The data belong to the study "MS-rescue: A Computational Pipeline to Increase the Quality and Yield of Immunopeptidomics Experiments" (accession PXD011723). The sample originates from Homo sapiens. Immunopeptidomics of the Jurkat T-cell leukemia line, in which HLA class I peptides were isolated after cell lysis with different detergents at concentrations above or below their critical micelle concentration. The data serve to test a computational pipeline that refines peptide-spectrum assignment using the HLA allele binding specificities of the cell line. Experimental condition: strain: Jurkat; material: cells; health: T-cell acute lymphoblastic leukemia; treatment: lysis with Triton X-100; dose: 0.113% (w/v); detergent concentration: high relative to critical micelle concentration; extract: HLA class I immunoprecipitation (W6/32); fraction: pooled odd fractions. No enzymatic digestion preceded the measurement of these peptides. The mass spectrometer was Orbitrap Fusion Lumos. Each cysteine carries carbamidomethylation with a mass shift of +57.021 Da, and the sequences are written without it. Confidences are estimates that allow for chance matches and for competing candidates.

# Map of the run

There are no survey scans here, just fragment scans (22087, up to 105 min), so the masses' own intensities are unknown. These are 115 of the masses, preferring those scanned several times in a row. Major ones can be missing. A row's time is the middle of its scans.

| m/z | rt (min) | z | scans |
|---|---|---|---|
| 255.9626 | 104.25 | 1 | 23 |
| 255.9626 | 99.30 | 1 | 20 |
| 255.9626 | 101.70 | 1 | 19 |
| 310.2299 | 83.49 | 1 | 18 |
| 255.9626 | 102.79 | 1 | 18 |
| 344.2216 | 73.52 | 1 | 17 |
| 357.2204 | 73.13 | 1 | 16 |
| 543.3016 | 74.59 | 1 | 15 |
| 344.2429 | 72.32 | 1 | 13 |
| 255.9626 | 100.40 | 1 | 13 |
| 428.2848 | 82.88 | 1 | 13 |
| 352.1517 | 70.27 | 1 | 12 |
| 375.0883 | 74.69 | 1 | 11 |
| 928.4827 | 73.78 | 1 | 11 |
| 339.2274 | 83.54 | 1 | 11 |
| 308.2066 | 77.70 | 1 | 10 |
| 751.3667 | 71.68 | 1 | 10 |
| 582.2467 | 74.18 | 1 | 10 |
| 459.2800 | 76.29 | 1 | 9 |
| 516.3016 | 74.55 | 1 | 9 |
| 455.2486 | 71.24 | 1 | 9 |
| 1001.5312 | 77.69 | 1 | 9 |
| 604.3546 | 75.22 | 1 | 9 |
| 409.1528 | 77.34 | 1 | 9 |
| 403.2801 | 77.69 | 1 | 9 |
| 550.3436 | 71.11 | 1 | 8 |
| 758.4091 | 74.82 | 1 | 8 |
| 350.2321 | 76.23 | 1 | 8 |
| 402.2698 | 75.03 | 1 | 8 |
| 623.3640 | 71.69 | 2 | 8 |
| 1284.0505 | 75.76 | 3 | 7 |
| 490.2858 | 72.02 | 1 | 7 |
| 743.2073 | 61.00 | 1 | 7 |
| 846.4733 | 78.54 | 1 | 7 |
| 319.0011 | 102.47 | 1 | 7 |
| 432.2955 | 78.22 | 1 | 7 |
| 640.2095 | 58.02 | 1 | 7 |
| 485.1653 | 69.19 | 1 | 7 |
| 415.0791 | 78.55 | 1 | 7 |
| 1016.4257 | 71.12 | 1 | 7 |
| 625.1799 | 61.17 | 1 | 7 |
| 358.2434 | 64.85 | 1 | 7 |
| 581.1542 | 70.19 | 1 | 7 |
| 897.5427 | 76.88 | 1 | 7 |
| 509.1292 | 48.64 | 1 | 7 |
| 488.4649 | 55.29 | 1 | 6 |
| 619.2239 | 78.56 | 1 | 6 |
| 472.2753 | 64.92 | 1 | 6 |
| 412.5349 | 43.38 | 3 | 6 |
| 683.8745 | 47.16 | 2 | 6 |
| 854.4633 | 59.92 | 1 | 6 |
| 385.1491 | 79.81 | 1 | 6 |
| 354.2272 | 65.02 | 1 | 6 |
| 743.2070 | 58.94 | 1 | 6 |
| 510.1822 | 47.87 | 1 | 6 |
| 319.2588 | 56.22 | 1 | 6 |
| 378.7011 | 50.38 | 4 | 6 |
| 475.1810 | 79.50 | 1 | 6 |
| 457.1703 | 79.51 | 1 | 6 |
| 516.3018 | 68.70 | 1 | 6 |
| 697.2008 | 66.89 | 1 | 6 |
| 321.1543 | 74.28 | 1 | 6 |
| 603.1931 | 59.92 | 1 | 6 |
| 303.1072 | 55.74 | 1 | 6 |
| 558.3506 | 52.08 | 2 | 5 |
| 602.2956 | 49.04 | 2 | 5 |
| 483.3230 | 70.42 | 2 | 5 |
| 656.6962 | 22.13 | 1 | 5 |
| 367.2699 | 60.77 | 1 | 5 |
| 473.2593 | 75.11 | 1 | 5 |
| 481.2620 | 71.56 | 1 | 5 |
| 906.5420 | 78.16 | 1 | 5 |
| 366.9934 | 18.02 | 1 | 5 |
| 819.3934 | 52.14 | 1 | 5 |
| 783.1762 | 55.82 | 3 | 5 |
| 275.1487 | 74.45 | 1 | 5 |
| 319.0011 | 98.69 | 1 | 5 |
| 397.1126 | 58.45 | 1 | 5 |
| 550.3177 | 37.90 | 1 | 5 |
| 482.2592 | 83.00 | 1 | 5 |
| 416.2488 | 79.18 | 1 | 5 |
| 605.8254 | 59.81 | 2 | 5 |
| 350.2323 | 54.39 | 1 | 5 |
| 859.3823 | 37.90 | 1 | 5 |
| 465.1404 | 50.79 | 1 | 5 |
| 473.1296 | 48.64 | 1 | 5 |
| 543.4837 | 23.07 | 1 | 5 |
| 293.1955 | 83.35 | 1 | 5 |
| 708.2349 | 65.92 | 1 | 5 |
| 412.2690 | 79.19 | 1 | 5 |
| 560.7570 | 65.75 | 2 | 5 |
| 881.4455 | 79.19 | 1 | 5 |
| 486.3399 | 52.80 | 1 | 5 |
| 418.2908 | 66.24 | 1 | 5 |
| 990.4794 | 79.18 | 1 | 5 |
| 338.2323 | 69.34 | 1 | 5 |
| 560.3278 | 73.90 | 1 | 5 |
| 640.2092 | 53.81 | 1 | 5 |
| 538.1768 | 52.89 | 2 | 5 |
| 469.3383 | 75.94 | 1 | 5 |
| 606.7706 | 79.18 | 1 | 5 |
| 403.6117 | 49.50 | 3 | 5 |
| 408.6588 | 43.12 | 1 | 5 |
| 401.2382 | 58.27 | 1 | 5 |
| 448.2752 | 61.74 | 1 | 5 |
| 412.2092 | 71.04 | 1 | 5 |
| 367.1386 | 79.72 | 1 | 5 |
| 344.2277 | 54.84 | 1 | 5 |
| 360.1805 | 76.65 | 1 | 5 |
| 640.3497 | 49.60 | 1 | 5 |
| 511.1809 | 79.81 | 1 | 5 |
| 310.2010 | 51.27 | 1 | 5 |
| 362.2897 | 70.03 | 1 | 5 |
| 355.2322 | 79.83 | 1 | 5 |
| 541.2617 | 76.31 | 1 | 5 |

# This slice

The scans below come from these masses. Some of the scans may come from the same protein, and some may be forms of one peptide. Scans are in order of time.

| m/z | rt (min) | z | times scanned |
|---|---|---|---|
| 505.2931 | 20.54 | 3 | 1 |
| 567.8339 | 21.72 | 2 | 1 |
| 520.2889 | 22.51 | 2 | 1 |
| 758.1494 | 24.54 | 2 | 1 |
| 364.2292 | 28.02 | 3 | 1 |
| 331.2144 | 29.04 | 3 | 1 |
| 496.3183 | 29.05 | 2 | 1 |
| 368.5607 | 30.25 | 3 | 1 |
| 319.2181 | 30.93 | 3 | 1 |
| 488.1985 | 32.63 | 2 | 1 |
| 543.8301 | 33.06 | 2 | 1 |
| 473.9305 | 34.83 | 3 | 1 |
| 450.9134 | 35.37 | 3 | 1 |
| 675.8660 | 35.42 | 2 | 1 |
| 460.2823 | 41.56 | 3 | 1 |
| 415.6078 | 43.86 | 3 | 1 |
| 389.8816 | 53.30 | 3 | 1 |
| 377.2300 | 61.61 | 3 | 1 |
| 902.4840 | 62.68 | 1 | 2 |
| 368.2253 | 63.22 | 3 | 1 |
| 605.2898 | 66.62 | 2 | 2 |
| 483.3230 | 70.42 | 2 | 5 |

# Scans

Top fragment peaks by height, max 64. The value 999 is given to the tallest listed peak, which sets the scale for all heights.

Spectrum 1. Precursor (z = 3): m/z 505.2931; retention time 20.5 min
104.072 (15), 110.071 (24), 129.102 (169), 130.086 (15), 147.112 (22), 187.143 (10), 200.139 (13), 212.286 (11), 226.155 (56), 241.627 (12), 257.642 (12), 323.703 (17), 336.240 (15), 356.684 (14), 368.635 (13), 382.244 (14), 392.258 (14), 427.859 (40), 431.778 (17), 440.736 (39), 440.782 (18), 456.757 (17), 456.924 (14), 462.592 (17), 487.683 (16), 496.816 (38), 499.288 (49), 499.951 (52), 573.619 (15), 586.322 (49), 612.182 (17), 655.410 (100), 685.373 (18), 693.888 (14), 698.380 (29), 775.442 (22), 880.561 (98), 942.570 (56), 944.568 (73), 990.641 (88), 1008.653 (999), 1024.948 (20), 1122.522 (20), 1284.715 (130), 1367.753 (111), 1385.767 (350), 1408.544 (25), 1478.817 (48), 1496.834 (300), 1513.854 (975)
Annotation:
immonium H	110.071
y1-H2O	129.102
y1-NH3	130.086
y1	147.112
y5 2+	323.703
y7 2+	456.757
y11 3+	462.592
parent-H2O 3+	499.288
y9 2+	586.322
y6	775.442
y10	1284.715
b11	1367.753
y11	1385.767
parent	1513.854
Likeliest peptide: KTIKMHEKRNTK 99%
From: Ribosome biogenesis protein NSA2 homolog (NSA2, O95478)

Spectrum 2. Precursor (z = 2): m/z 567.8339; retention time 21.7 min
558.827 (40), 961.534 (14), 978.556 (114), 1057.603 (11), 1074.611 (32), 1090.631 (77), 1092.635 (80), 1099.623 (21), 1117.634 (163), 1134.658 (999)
Annotation:
parent-H2O 2+	558.827
y8-NH3	961.534
y8	978.556
parent	1134.658
Likeliest peptide: RLYTGRRGR 60%
From: Inositol monophosphatase 2 (IMPA2, O14732), if the peptide is right

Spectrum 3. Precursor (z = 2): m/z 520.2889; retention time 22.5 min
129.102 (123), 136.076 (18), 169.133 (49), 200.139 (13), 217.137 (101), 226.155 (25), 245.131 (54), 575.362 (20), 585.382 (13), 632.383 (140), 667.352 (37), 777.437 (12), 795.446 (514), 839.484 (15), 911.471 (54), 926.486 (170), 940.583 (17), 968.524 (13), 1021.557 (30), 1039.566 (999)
Annotation:
y1-H2O	129.102
immonium Y	136.076
a2	217.137
b2	245.131
y5	575.362
y6	632.383
y7-H2O	777.437
y7	795.446
y8	926.486
parent	1039.566
Likeliest peptide: LMYGGSKRK 99%
From: Src-like-adapter (SLA, Q13239)

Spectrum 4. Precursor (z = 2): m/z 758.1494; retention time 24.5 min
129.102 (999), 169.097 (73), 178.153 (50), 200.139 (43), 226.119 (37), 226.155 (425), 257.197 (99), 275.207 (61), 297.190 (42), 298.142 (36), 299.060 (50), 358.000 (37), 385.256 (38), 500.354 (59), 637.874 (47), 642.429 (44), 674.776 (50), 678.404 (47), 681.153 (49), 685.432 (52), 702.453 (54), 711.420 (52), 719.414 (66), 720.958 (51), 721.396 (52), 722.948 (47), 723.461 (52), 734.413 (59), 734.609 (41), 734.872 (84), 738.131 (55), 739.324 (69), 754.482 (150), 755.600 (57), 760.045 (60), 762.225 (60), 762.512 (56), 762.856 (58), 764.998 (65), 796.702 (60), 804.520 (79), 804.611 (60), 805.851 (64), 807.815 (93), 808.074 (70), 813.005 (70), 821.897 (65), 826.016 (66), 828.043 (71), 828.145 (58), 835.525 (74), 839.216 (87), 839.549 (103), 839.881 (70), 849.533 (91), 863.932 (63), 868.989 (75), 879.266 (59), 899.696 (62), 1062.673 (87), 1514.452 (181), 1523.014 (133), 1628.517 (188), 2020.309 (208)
Annotation: no assignments
Likeliest peptide: not identified

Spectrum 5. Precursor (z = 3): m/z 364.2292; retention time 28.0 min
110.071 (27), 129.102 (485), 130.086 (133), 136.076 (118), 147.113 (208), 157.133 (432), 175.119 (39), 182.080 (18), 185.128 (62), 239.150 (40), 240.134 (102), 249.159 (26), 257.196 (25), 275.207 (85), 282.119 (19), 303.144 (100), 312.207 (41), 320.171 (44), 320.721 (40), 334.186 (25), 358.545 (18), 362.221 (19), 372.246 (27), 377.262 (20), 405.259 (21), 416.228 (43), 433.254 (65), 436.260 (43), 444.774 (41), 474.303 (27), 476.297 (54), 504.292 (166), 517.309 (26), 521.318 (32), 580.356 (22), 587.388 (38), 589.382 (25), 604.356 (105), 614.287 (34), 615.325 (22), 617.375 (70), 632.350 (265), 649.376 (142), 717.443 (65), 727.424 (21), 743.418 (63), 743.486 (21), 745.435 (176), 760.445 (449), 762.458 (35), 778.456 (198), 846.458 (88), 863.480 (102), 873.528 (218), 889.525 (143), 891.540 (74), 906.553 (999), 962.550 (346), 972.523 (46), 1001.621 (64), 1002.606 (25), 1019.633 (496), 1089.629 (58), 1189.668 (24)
Annotation:
y1-H2O	129.102
y1-NH3	130.086
immonium Y	136.076
y1	147.113
a2	157.133
b2	185.128
y2-H2O	257.196
y2	275.207
internal YR	320.171
y6 2+	372.246
internal LYR	433.254
y4	474.303
a4	476.297
b4	504.292
y5	587.388
a5	589.382
b5	617.375
y6	743.486
y7-NH3	889.525
y7	906.553
y8-NH3	1002.606
y8	1019.633
Likeliest peptide: ALYRLAQKK 98%
From: Phenylalanine--tRNA ligase alpha subunit (FARSA, Q9Y285)

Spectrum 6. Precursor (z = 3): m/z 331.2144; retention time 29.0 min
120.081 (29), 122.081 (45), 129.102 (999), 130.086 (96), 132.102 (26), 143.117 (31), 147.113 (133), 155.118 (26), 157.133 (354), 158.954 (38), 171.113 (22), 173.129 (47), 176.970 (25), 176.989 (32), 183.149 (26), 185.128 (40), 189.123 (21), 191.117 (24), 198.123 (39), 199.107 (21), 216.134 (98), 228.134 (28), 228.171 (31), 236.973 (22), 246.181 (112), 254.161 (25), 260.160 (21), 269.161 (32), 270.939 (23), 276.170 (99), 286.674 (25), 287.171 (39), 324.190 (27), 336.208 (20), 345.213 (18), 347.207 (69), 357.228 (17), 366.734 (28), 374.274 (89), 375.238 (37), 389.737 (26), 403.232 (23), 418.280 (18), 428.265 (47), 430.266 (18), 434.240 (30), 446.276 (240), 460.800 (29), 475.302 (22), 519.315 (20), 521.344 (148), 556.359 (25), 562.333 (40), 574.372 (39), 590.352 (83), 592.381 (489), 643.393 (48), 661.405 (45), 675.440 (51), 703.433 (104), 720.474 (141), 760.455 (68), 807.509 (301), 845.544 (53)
Annotation:
immonium F	120.081
y1-H2O	129.102
y1-NH3	130.086
y1	147.113
a2	157.133
b2	185.128
y2-H2O	228.171
y2	246.181
internal SKA-H2O	269.161
internal SKA	287.171
internal KAF	347.207
y3	374.274
internal FKV	375.238
internal SKAF	434.240
internal AFKV	446.276
y8 2+	460.800
internal KAFK	475.302
y4	521.344
y5	592.381
y6	720.474
y7	807.509
Likeliest peptide: ALSKAFKVK 99%
From: Hypoxia up-regulated protein 1 (HYOU1, Q9Y4L1)

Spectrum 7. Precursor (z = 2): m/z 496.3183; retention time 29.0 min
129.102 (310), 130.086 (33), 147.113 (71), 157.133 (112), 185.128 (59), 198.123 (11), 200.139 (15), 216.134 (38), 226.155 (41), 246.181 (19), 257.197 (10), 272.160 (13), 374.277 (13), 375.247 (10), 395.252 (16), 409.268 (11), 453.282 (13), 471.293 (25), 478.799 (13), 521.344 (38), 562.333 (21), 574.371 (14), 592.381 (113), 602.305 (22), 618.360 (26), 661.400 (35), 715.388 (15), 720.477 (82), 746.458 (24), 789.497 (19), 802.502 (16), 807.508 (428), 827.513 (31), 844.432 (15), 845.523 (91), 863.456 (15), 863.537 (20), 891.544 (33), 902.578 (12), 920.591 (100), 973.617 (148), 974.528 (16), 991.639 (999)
Same neutral mass as scan 6, at another charge and at about the same time. Recurring here: scan 6's b2, y1, y2, y3, y4, y5, y6 and y7.
Annotation:
y1-H2O	129.102
y1-NH3	130.086
y1	147.113
a2	157.133
b2	185.128
internal SK-H2O	198.123
internal KA	200.139
internal SK	216.134
y2	246.181
b3	272.160
y3	374.277
y7-H2O 2+	395.252
b5-H2O	453.282
b5	471.293
y4	521.344
y5	592.381
b6	618.360
y6	720.477
b7	746.458
y7-H2O	789.497
y7	807.508
b8-H2O	827.513
b8	845.523
y8-H2O	902.578
y8	920.591
Likeliest peptide: ALSKAFKVK 99%
From: Hypoxia up-regulated protein 1 (HYOU1, Q9Y4L1)

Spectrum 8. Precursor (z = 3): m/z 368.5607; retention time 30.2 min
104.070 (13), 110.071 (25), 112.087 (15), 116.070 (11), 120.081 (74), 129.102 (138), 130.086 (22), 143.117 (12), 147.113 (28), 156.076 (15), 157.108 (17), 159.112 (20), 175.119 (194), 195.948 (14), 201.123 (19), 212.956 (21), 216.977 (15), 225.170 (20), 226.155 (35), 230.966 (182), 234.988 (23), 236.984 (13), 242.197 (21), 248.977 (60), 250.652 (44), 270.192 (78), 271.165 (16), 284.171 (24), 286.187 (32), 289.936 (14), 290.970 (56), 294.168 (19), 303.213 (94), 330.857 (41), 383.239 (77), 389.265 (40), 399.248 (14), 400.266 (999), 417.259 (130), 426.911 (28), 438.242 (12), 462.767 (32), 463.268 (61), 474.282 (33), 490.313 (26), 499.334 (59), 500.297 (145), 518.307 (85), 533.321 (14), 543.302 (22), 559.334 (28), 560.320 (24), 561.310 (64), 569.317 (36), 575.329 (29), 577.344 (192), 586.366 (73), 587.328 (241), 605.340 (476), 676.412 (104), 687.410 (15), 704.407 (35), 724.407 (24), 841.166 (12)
Annotation:
immonium R-NH3	112.087
immonium F	120.081
y1-H2O	157.108
y1	175.119
internal PK	226.155
a2	242.197
b4-H2O 2+	250.652
b2	270.192
y2-NH3	286.187
b5-H2O 2+	294.168
y2	303.213
y3-NH3	383.239
a3	389.265
b3-H2O	399.248
y3	400.266
b3	417.259
y8 2+	474.282
a4	490.313
y4	499.334
b4-H2O	500.297
b4	518.307
a5	577.344
y5	586.366
b5-H2O	587.328
b5	605.340
a6	676.412
y6	687.410
b6	704.407
Likeliest peptide: RIFTSVPKR 99%
From: BolA-like protein 3 (BOLA3, Q53S33)

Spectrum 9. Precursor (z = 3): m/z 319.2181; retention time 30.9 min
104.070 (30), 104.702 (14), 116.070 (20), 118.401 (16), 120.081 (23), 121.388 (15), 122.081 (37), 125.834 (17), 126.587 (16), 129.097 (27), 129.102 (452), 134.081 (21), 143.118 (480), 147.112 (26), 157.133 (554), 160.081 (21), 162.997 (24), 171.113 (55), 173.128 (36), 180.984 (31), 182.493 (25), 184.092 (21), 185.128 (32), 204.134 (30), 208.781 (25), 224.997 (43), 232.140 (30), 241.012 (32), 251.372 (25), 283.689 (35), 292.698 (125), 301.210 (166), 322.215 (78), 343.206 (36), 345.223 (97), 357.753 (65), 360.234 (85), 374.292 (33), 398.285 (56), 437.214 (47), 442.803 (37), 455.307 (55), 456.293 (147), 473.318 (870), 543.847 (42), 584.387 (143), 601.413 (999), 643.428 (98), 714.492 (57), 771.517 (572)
Annotation:
y1-H2O	129.102
internal IG-CO	143.118
y1	147.112
a2	157.133
internal IG	171.113
b2	185.128
y2	204.134
y5-NH3 2+	292.698
y5 2+	301.210
y3-NH3	343.206
y6 2+	357.753
y3	360.234
internal KLR	398.285
y8 2+	442.803
y4-H2O	455.307
y4-NH3	456.293
y4	473.318
y5-NH3	584.387
y5	601.413
y6	714.492
y7	771.517
Likeliest peptide: AIGLKLRGK 99%
From: Endothelial differentiation-related factor 1 (EDF1, O60869)

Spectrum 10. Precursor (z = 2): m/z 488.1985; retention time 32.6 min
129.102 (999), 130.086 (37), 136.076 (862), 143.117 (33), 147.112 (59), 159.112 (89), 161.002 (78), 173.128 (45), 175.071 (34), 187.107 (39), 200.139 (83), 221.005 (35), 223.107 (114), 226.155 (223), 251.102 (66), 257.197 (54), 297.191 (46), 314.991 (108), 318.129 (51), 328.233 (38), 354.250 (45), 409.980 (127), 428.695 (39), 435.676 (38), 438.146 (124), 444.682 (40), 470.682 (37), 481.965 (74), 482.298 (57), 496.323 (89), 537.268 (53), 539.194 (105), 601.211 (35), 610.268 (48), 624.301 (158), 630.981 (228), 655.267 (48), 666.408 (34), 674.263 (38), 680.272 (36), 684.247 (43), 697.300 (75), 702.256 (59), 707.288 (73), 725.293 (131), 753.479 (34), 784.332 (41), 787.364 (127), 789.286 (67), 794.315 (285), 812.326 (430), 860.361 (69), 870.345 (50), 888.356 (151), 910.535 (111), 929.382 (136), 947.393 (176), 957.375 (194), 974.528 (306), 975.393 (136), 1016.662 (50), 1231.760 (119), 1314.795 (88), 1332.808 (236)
Annotation: no assignments
Likeliest peptide: none found

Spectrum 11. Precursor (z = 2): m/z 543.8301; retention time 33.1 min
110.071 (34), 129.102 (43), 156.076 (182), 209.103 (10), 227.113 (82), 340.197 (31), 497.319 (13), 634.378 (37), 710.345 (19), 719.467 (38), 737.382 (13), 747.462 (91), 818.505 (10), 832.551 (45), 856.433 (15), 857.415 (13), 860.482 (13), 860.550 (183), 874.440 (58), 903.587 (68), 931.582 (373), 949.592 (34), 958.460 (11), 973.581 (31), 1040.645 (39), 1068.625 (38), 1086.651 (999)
Annotation:
immonium H	110.071
y1	156.076
y2-H2O	209.103
y2	227.113
y3	340.197
b4	497.319
b5	634.378
a6	719.467
b6	747.462
a7	832.551
y7	860.482
b7	860.550
a8	903.587
b8	931.582
parent	1086.651
Likeliest peptide: LLNRHILAH 99%
From: Zinc finger protein 669 (ZNF669, Q96BR6)

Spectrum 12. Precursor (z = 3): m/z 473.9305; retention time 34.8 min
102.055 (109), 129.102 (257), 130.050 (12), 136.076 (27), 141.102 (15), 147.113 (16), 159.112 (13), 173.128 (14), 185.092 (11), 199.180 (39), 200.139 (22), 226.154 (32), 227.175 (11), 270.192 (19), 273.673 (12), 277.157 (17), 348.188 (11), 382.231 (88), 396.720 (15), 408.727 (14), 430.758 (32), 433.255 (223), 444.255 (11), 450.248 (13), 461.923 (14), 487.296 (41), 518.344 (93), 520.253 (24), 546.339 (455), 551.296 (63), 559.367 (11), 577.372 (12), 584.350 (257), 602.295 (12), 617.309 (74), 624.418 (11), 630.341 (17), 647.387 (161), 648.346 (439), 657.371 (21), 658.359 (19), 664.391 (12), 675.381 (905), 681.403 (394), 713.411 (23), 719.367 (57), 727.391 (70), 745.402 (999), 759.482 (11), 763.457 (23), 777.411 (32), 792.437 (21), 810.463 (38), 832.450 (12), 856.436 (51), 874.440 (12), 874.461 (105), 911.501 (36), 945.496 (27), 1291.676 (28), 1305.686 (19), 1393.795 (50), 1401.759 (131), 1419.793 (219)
Annotation:
immonium E	102.055
y1-H2O	129.102
immonium Y	136.076
y1	147.113
b2	270.192
b4 2+	273.673
b3	433.255
y3	450.248
y4-CH4SO	487.296
a4	518.344
b4	546.339
y4	551.296
y5-CH4SO	584.350
y5-H2O	630.341
a5	647.387
y5	648.346
b5-H2O	657.371
b5-NH3	658.359
b5	675.381
y6-CH4SO	681.403
y6-H2O	727.391
y6	745.402
y7-H2O	856.436
y7	874.440
Likeliest peptide: RIYLEPPTM[Oxidation]RK 99%
From: Golgi phosphoprotein 3-like (GOLPH3L, Q9H4A5)

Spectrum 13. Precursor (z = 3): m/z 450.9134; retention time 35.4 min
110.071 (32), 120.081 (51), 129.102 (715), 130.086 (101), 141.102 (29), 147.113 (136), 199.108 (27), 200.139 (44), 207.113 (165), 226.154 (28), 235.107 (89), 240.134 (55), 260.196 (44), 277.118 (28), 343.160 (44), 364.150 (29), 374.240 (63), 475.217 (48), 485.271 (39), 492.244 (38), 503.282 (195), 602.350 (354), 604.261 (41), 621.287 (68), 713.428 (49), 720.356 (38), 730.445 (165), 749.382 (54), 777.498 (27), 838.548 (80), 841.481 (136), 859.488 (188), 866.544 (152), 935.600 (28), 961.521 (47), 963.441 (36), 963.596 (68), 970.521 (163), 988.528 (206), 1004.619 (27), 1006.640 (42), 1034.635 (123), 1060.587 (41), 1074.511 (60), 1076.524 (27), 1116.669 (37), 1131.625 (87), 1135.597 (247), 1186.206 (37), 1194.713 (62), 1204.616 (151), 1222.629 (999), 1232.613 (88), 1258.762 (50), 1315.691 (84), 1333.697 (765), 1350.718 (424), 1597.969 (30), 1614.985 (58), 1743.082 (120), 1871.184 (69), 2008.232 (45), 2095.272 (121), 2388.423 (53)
Annotation:
immonium F	120.081
y1-H2O	129.102
y1-NH3	130.086
y1	147.113
b2-NH3	199.108
internal SF-CO	207.113
internal SF	235.107
y2	260.196
internal FE	277.118
internal VEN	343.160
internal SFE	364.150
y3	374.240
b4-NH3	475.217
y4-H2O	485.271
b4	492.244
y4	503.282
y5	602.350
b5-NH3	604.261
b5	621.287
y6	730.445
b6	749.382
y7-H2O	841.481
y7	859.488
y8-H2O	970.521
y8	988.528
b9-NH3	1074.511
y9	1135.597
b10	1204.616
y10	1222.629
parent	1350.718
Likeliest peptide: KSFEEKVENLK 99%
From: Tumor protein D52 (TPD52, P55327)

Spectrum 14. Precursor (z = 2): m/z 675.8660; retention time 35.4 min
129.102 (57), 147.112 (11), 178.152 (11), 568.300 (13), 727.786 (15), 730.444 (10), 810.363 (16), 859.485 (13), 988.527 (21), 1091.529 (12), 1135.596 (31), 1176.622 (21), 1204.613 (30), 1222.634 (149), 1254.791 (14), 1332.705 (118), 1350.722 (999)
Same neutral mass as scan 13, at another charge and at about the same time. Shared peaks include scan 13's b10, y1, y6, y7, y8, y9 and y10.
Annotation:
y1-H2O	129.102
y1	147.112
y9 2+	568.300
y6	730.444
y7	859.485
y8	988.527
b9	1091.529
y9	1135.596
a10	1176.622
b10	1204.613
y10	1222.634
parent	1350.722
Likeliest peptide: KSFEEKVENLK 99%
From: Tumor protein D52 (TPD52, P55327)

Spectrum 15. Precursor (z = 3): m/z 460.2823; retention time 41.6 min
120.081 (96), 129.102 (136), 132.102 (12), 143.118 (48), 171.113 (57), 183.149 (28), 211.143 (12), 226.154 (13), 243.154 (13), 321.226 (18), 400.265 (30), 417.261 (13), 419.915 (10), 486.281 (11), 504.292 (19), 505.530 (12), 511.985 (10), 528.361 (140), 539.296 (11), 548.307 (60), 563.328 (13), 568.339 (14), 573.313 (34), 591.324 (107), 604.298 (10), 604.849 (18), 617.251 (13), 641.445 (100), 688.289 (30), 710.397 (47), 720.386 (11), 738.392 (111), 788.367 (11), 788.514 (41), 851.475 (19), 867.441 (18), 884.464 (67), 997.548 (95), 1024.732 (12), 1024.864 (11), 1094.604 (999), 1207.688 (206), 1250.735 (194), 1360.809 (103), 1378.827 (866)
Annotation:
immonium F	120.081
y1-H2O	129.102
y2-H2O	226.154
y5 2+	321.226
y3	400.265
b3	417.261
b4-H2O	486.281
b4	504.292
y4	528.361
a5	563.328
b9 2+	568.339
b5-H2O	573.313
b5	591.324
y5	641.445
a6	710.397
b6-H2O	720.386
b6	738.392
y6	788.514
b7	851.475
parent	1378.827
Likeliest peptide: RLFSSFLKRPK 99%
From: Protein 4.1 (EPB41, P11171)

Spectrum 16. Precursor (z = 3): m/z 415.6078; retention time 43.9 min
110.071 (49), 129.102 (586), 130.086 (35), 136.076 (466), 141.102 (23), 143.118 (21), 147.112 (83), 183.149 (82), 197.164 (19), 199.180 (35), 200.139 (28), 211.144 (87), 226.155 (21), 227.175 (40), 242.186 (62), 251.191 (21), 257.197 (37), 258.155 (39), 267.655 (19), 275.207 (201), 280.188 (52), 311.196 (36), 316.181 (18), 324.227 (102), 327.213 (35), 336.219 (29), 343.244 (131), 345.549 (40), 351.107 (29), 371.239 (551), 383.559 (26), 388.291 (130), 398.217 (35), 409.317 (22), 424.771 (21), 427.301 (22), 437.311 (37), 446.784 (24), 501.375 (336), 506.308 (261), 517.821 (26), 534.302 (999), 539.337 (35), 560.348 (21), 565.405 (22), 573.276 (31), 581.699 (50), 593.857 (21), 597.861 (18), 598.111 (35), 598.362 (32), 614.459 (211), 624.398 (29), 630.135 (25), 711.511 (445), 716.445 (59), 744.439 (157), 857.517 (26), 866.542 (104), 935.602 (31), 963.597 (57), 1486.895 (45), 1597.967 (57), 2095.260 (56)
Annotation:
y1-H2O	129.102
y1-NH3	130.086
immonium Y	136.076
y1	147.112
internal PL-CO	183.149
internal LL-CO	199.180
internal PL	211.144
internal LL	227.175
internal IK	242.186
y4 2+	251.191
y2-H2O	257.197
b2	258.155
b4 2+	267.655
y2	275.207
b5 2+	316.181
internal PLL	324.227
a3	343.244
b3	371.239
y3	388.291
internal PLLI	437.311
y4	501.375
a4	506.308
b4	534.302
internal PLLIK	565.405
y5	614.459
y6	711.511
a6	716.445
b6	744.439
b7	857.517
Likeliest peptide: RTLYPLLIKK 99%
From: snRNA-activating protein complex subunit 3 (SNAPC3, Q92966)

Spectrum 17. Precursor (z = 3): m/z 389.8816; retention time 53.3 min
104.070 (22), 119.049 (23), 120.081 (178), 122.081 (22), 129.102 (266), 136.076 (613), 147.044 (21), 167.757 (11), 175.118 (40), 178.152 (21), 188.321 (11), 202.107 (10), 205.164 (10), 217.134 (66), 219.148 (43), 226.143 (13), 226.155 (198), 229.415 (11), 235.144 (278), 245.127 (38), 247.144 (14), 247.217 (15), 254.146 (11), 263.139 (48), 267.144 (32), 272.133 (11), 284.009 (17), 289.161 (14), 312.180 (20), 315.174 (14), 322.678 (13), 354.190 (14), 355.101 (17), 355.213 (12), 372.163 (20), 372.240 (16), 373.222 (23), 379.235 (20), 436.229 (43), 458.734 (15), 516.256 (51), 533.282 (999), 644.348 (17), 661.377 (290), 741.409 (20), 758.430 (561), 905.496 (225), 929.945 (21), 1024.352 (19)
Annotation:
immonium F	120.081
immonium Y	136.076
y1	175.118
internal VF-CO	219.148
internal PK	226.155
a2	235.144
b2-H2O	245.127
internal VF	247.144
b2	263.139
y4 2+	267.144
y2-NH3	272.133
y2	289.161
y5-NH3 2+	322.678
internal FPK	373.222
y3	436.229
y4-NH3	516.256
y4	533.282
y5-NH3	644.348
y5	661.377
y6-NH3	741.409
y6	758.430
y7	905.496
Likeliest peptide: YVFPKPFNR 99%
From: Poly(A)-specific ribonuclease PARN (PARN, O95453)

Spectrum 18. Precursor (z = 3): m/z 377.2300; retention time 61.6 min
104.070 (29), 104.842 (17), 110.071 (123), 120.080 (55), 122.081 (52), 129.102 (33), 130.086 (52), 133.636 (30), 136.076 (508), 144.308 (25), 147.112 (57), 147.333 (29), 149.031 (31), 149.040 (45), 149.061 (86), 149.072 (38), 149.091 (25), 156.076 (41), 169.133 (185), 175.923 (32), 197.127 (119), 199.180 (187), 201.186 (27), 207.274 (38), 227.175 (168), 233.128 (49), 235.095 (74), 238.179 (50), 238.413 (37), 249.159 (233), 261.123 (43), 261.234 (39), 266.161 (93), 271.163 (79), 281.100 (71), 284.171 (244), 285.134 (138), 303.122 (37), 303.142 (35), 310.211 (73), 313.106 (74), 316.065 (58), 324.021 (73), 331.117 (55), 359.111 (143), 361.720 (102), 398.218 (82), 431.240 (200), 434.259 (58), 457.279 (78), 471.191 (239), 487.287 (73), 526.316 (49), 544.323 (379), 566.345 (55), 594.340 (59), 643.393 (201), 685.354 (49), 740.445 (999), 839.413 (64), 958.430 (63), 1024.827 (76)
Annotation:
immonium H	110.071
immonium F	120.080
y1-H2O	129.102
y1-NH3	130.086
immonium Y	136.076
y1	147.112
internal PV-CO	169.133
internal PV	197.127
a2	199.180
b2	227.175
internal YP-CO	233.128
internal YP	261.123
y2-H2O	266.161
y2	284.171
internal FH	285.134
internal PVI	310.211
internal IFH	398.218
y3	431.240
internal PVIF	457.279
b4	487.287
y4-H2O	526.316
y4	544.323
internal PVIFH	594.340
y5	643.393
y6	740.445
Likeliest peptide: ILYPVIFHK 99%
From: snRNA-activating protein complex subunit 3 (SNAPC3, Q92966)

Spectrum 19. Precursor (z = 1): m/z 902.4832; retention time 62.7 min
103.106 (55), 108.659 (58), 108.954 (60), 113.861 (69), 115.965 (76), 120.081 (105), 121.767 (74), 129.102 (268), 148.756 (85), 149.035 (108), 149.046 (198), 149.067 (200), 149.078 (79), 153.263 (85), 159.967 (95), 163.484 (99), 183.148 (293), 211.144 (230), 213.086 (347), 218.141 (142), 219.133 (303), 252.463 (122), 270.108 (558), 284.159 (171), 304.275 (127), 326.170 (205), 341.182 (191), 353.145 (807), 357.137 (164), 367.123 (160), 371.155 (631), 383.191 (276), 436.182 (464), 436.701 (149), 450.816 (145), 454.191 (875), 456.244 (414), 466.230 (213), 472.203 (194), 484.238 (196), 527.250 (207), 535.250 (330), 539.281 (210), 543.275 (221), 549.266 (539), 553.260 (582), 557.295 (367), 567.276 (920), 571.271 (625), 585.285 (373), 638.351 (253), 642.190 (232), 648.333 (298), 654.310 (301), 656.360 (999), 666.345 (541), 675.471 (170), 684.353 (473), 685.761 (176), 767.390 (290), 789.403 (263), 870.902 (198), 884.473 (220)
Annotation:
a2	183.148
b2	211.144
y2	219.133
internal PDG	270.108
b3	326.170
internal PDGT	371.155
b4	383.191
a5	456.244
b5-H2O	466.230
internal PDGTT	472.203
b5	484.238
a6	557.295
b6-H2O	567.276
internal PDGTTV	571.271
b6	585.285
a7	656.360
b7-H2O	666.345
b7	684.353
b8-H2O	767.390
y8	789.403
parent-H2O	884.473
Likeliest peptide: LPDGTTVTV 98%
From: Sorting nexin-27 (SNX27, Q96L92)

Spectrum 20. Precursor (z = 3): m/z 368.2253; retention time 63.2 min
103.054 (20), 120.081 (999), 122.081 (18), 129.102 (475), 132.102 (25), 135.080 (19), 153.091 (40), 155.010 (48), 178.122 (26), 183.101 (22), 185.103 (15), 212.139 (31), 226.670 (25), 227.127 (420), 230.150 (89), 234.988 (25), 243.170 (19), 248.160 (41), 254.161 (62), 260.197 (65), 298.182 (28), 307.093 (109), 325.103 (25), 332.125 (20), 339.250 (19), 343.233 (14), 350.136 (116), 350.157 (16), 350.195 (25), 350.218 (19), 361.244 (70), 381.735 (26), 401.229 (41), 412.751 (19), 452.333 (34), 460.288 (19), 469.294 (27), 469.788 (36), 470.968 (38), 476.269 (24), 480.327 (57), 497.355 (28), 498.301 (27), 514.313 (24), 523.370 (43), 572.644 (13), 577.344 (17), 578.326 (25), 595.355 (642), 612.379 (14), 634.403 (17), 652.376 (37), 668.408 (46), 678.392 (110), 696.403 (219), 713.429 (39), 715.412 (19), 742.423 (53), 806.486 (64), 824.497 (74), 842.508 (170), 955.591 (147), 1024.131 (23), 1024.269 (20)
Annotation:
immonium F	120.081
y1	132.102
y2-NH3	243.170
y2	260.197
y3-H2O	343.233
y3	361.244
b3	401.229
y8-H2O 2+	469.294
y8-NH3 2+	469.788
y4	476.269
internal PRLL	480.327
internal RLLD	498.301
b4	514.313
internal PRLLD	595.355
internal PRLLDT	696.403
b6	742.423
y8	955.591
Likeliest peptide: FPRLLDTKL 99%
From: Poly(A)-specific ribonuclease PARN (PARN, O95453)

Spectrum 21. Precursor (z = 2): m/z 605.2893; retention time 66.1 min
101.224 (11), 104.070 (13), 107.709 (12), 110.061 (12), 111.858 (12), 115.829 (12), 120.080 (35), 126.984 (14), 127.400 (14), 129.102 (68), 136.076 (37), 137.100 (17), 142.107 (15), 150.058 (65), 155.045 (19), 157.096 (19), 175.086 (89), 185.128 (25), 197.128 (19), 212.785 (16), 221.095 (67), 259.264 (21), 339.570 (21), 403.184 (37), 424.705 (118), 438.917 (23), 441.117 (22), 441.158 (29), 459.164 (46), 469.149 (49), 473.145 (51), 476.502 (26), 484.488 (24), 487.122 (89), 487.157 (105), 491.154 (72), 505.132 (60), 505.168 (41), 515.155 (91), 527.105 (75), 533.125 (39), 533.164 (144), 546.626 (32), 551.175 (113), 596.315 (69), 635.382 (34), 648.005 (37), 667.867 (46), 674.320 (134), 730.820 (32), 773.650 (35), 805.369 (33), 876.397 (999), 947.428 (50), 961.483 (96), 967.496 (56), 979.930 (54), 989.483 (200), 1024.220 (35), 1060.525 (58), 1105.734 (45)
Annotation:
immonium Y	136.076
y1	150.058
y2	221.095
b7	805.369
b8	876.397
a9	961.483
b9	989.483
b10	1060.525
Likeliest peptide: AVYGWNNAIAM 90%
From: Alpha-aminoadipic semialdehyde dehydrogenase (ALDH7A1, P49419)

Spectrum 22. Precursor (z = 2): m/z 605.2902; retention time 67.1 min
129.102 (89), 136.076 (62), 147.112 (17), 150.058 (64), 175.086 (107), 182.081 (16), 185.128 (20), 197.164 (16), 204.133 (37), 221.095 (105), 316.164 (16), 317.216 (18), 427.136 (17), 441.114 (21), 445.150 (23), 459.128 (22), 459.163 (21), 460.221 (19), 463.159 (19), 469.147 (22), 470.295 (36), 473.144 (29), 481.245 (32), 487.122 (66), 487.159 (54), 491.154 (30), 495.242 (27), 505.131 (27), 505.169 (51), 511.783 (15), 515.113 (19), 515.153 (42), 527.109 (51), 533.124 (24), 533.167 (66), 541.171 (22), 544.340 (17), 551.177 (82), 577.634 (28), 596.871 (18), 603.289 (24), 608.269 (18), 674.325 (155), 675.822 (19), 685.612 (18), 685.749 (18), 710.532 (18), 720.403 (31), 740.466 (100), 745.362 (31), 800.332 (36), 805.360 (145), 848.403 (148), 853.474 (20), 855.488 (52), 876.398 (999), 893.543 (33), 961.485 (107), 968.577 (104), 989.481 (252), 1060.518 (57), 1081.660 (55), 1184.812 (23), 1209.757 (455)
The same precursor as scan 21. Recurring here: scan 21's b7, b8, b9, b10, y1 and y2.
Annotation:
immonium Y	136.076
y1	150.058
y2	221.095
b3-H2O	316.164
b7	805.360
a8	848.403
b8	876.398
a9	961.485
b9	989.481
b10	1060.518
Likeliest peptide: AVYGWNNAIAM 90%
From: Alpha-aminoadipic semialdehyde dehydrogenase (ALDH7A1, P49419)

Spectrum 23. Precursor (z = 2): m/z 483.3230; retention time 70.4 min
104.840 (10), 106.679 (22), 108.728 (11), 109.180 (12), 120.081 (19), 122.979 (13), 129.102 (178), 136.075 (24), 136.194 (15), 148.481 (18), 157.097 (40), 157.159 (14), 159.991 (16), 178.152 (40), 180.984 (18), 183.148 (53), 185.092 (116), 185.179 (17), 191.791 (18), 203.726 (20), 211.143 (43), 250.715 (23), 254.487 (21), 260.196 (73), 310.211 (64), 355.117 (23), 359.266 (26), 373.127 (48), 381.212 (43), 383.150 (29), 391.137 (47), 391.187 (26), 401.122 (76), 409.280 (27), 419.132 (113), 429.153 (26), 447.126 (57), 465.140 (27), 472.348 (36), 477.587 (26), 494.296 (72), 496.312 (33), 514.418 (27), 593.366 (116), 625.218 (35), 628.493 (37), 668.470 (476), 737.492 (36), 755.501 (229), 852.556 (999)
Annotation:
internal PS-CO	157.097
a2	183.148
internal PS	185.092
b2	211.143
y2	260.196
internal PVL	310.211
y3	359.266
internal PSPV	381.212
internal PVLV	409.280
y4	472.348
b5	494.296
internal PSPVLV	593.366
y6	668.470
y7-H2O	737.492
y7	755.501
y8	852.556
Likeliest peptide: IPSPVLVKL 99%
From: Phosphatidylinositol 4-kinase alpha (PI4KA, P42356)

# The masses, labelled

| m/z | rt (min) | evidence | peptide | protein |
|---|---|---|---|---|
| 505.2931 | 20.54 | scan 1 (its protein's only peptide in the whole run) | KTIKMHEKRNTK | NSA2 (rests on one peptide) |
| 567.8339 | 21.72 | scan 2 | RLYTGRRGR (uncertain) | IMPA2, if the peptide is right |
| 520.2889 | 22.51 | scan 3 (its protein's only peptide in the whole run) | LMYGGSKRK | SLA (rests on one peptide) |
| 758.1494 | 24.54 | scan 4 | unknown | - |
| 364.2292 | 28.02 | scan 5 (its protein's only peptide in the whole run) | ALYRLAQKK | FARSA (rests on one peptide) |
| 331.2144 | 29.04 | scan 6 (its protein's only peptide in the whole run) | ALSKAFKVK | HYOU1 (rests on one peptide) |
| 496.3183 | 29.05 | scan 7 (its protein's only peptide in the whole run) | ALSKAFKVK | HYOU1 (rests on one peptide) |
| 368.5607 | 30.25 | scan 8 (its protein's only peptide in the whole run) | RIFTSVPKR | BOLA3 (rests on one peptide) |
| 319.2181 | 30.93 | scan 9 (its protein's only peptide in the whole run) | AIGLKLRGK | EDF1 (rests on one peptide) |
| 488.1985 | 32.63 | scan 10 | unknown | - |
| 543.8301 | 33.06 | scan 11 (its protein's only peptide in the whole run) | LLNRHILAH | ZNF669 (rests on one peptide) |
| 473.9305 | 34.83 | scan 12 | RIYLEPPTM[Oxidation]RK | GOLPH3L |
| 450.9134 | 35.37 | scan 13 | KSFEEKVENLK | TPD52 |
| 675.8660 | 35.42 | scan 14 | KSFEEKVENLK | TPD52 |
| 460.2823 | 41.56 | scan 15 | RLFSSFLKRPK | EPB41 |
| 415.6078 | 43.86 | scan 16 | RTLYPLLIKK | SNAPC3 |
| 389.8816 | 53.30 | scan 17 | YVFPKPFNR | PARN |
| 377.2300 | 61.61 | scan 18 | ILYPVIFHK | SNAPC3 |
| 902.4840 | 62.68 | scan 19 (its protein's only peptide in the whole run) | LPDGTTVTV | SNX27 (rests on one peptide) |
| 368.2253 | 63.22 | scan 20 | FPRLLDTKL | PARN |
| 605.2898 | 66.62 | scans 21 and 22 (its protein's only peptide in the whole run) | AVYGWNNAIAM | ALDH7A1 (rests on one peptide) |
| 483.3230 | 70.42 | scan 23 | IPSPVLVKL | PI4KA |

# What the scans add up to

- Scans 16 and 18: 2 peptides of snRNA-activating protein complex subunit 3 (SNAPC3, Q92966). These scans cover residues 186-194 and 337-346 of its 411 residues.
- Scans 17 and 20: 2 peptides of Poly(A)-specific ribonuclease PARN (PARN, O95453). These scans cover residues 91-99 and 319-327 of its 639 residues.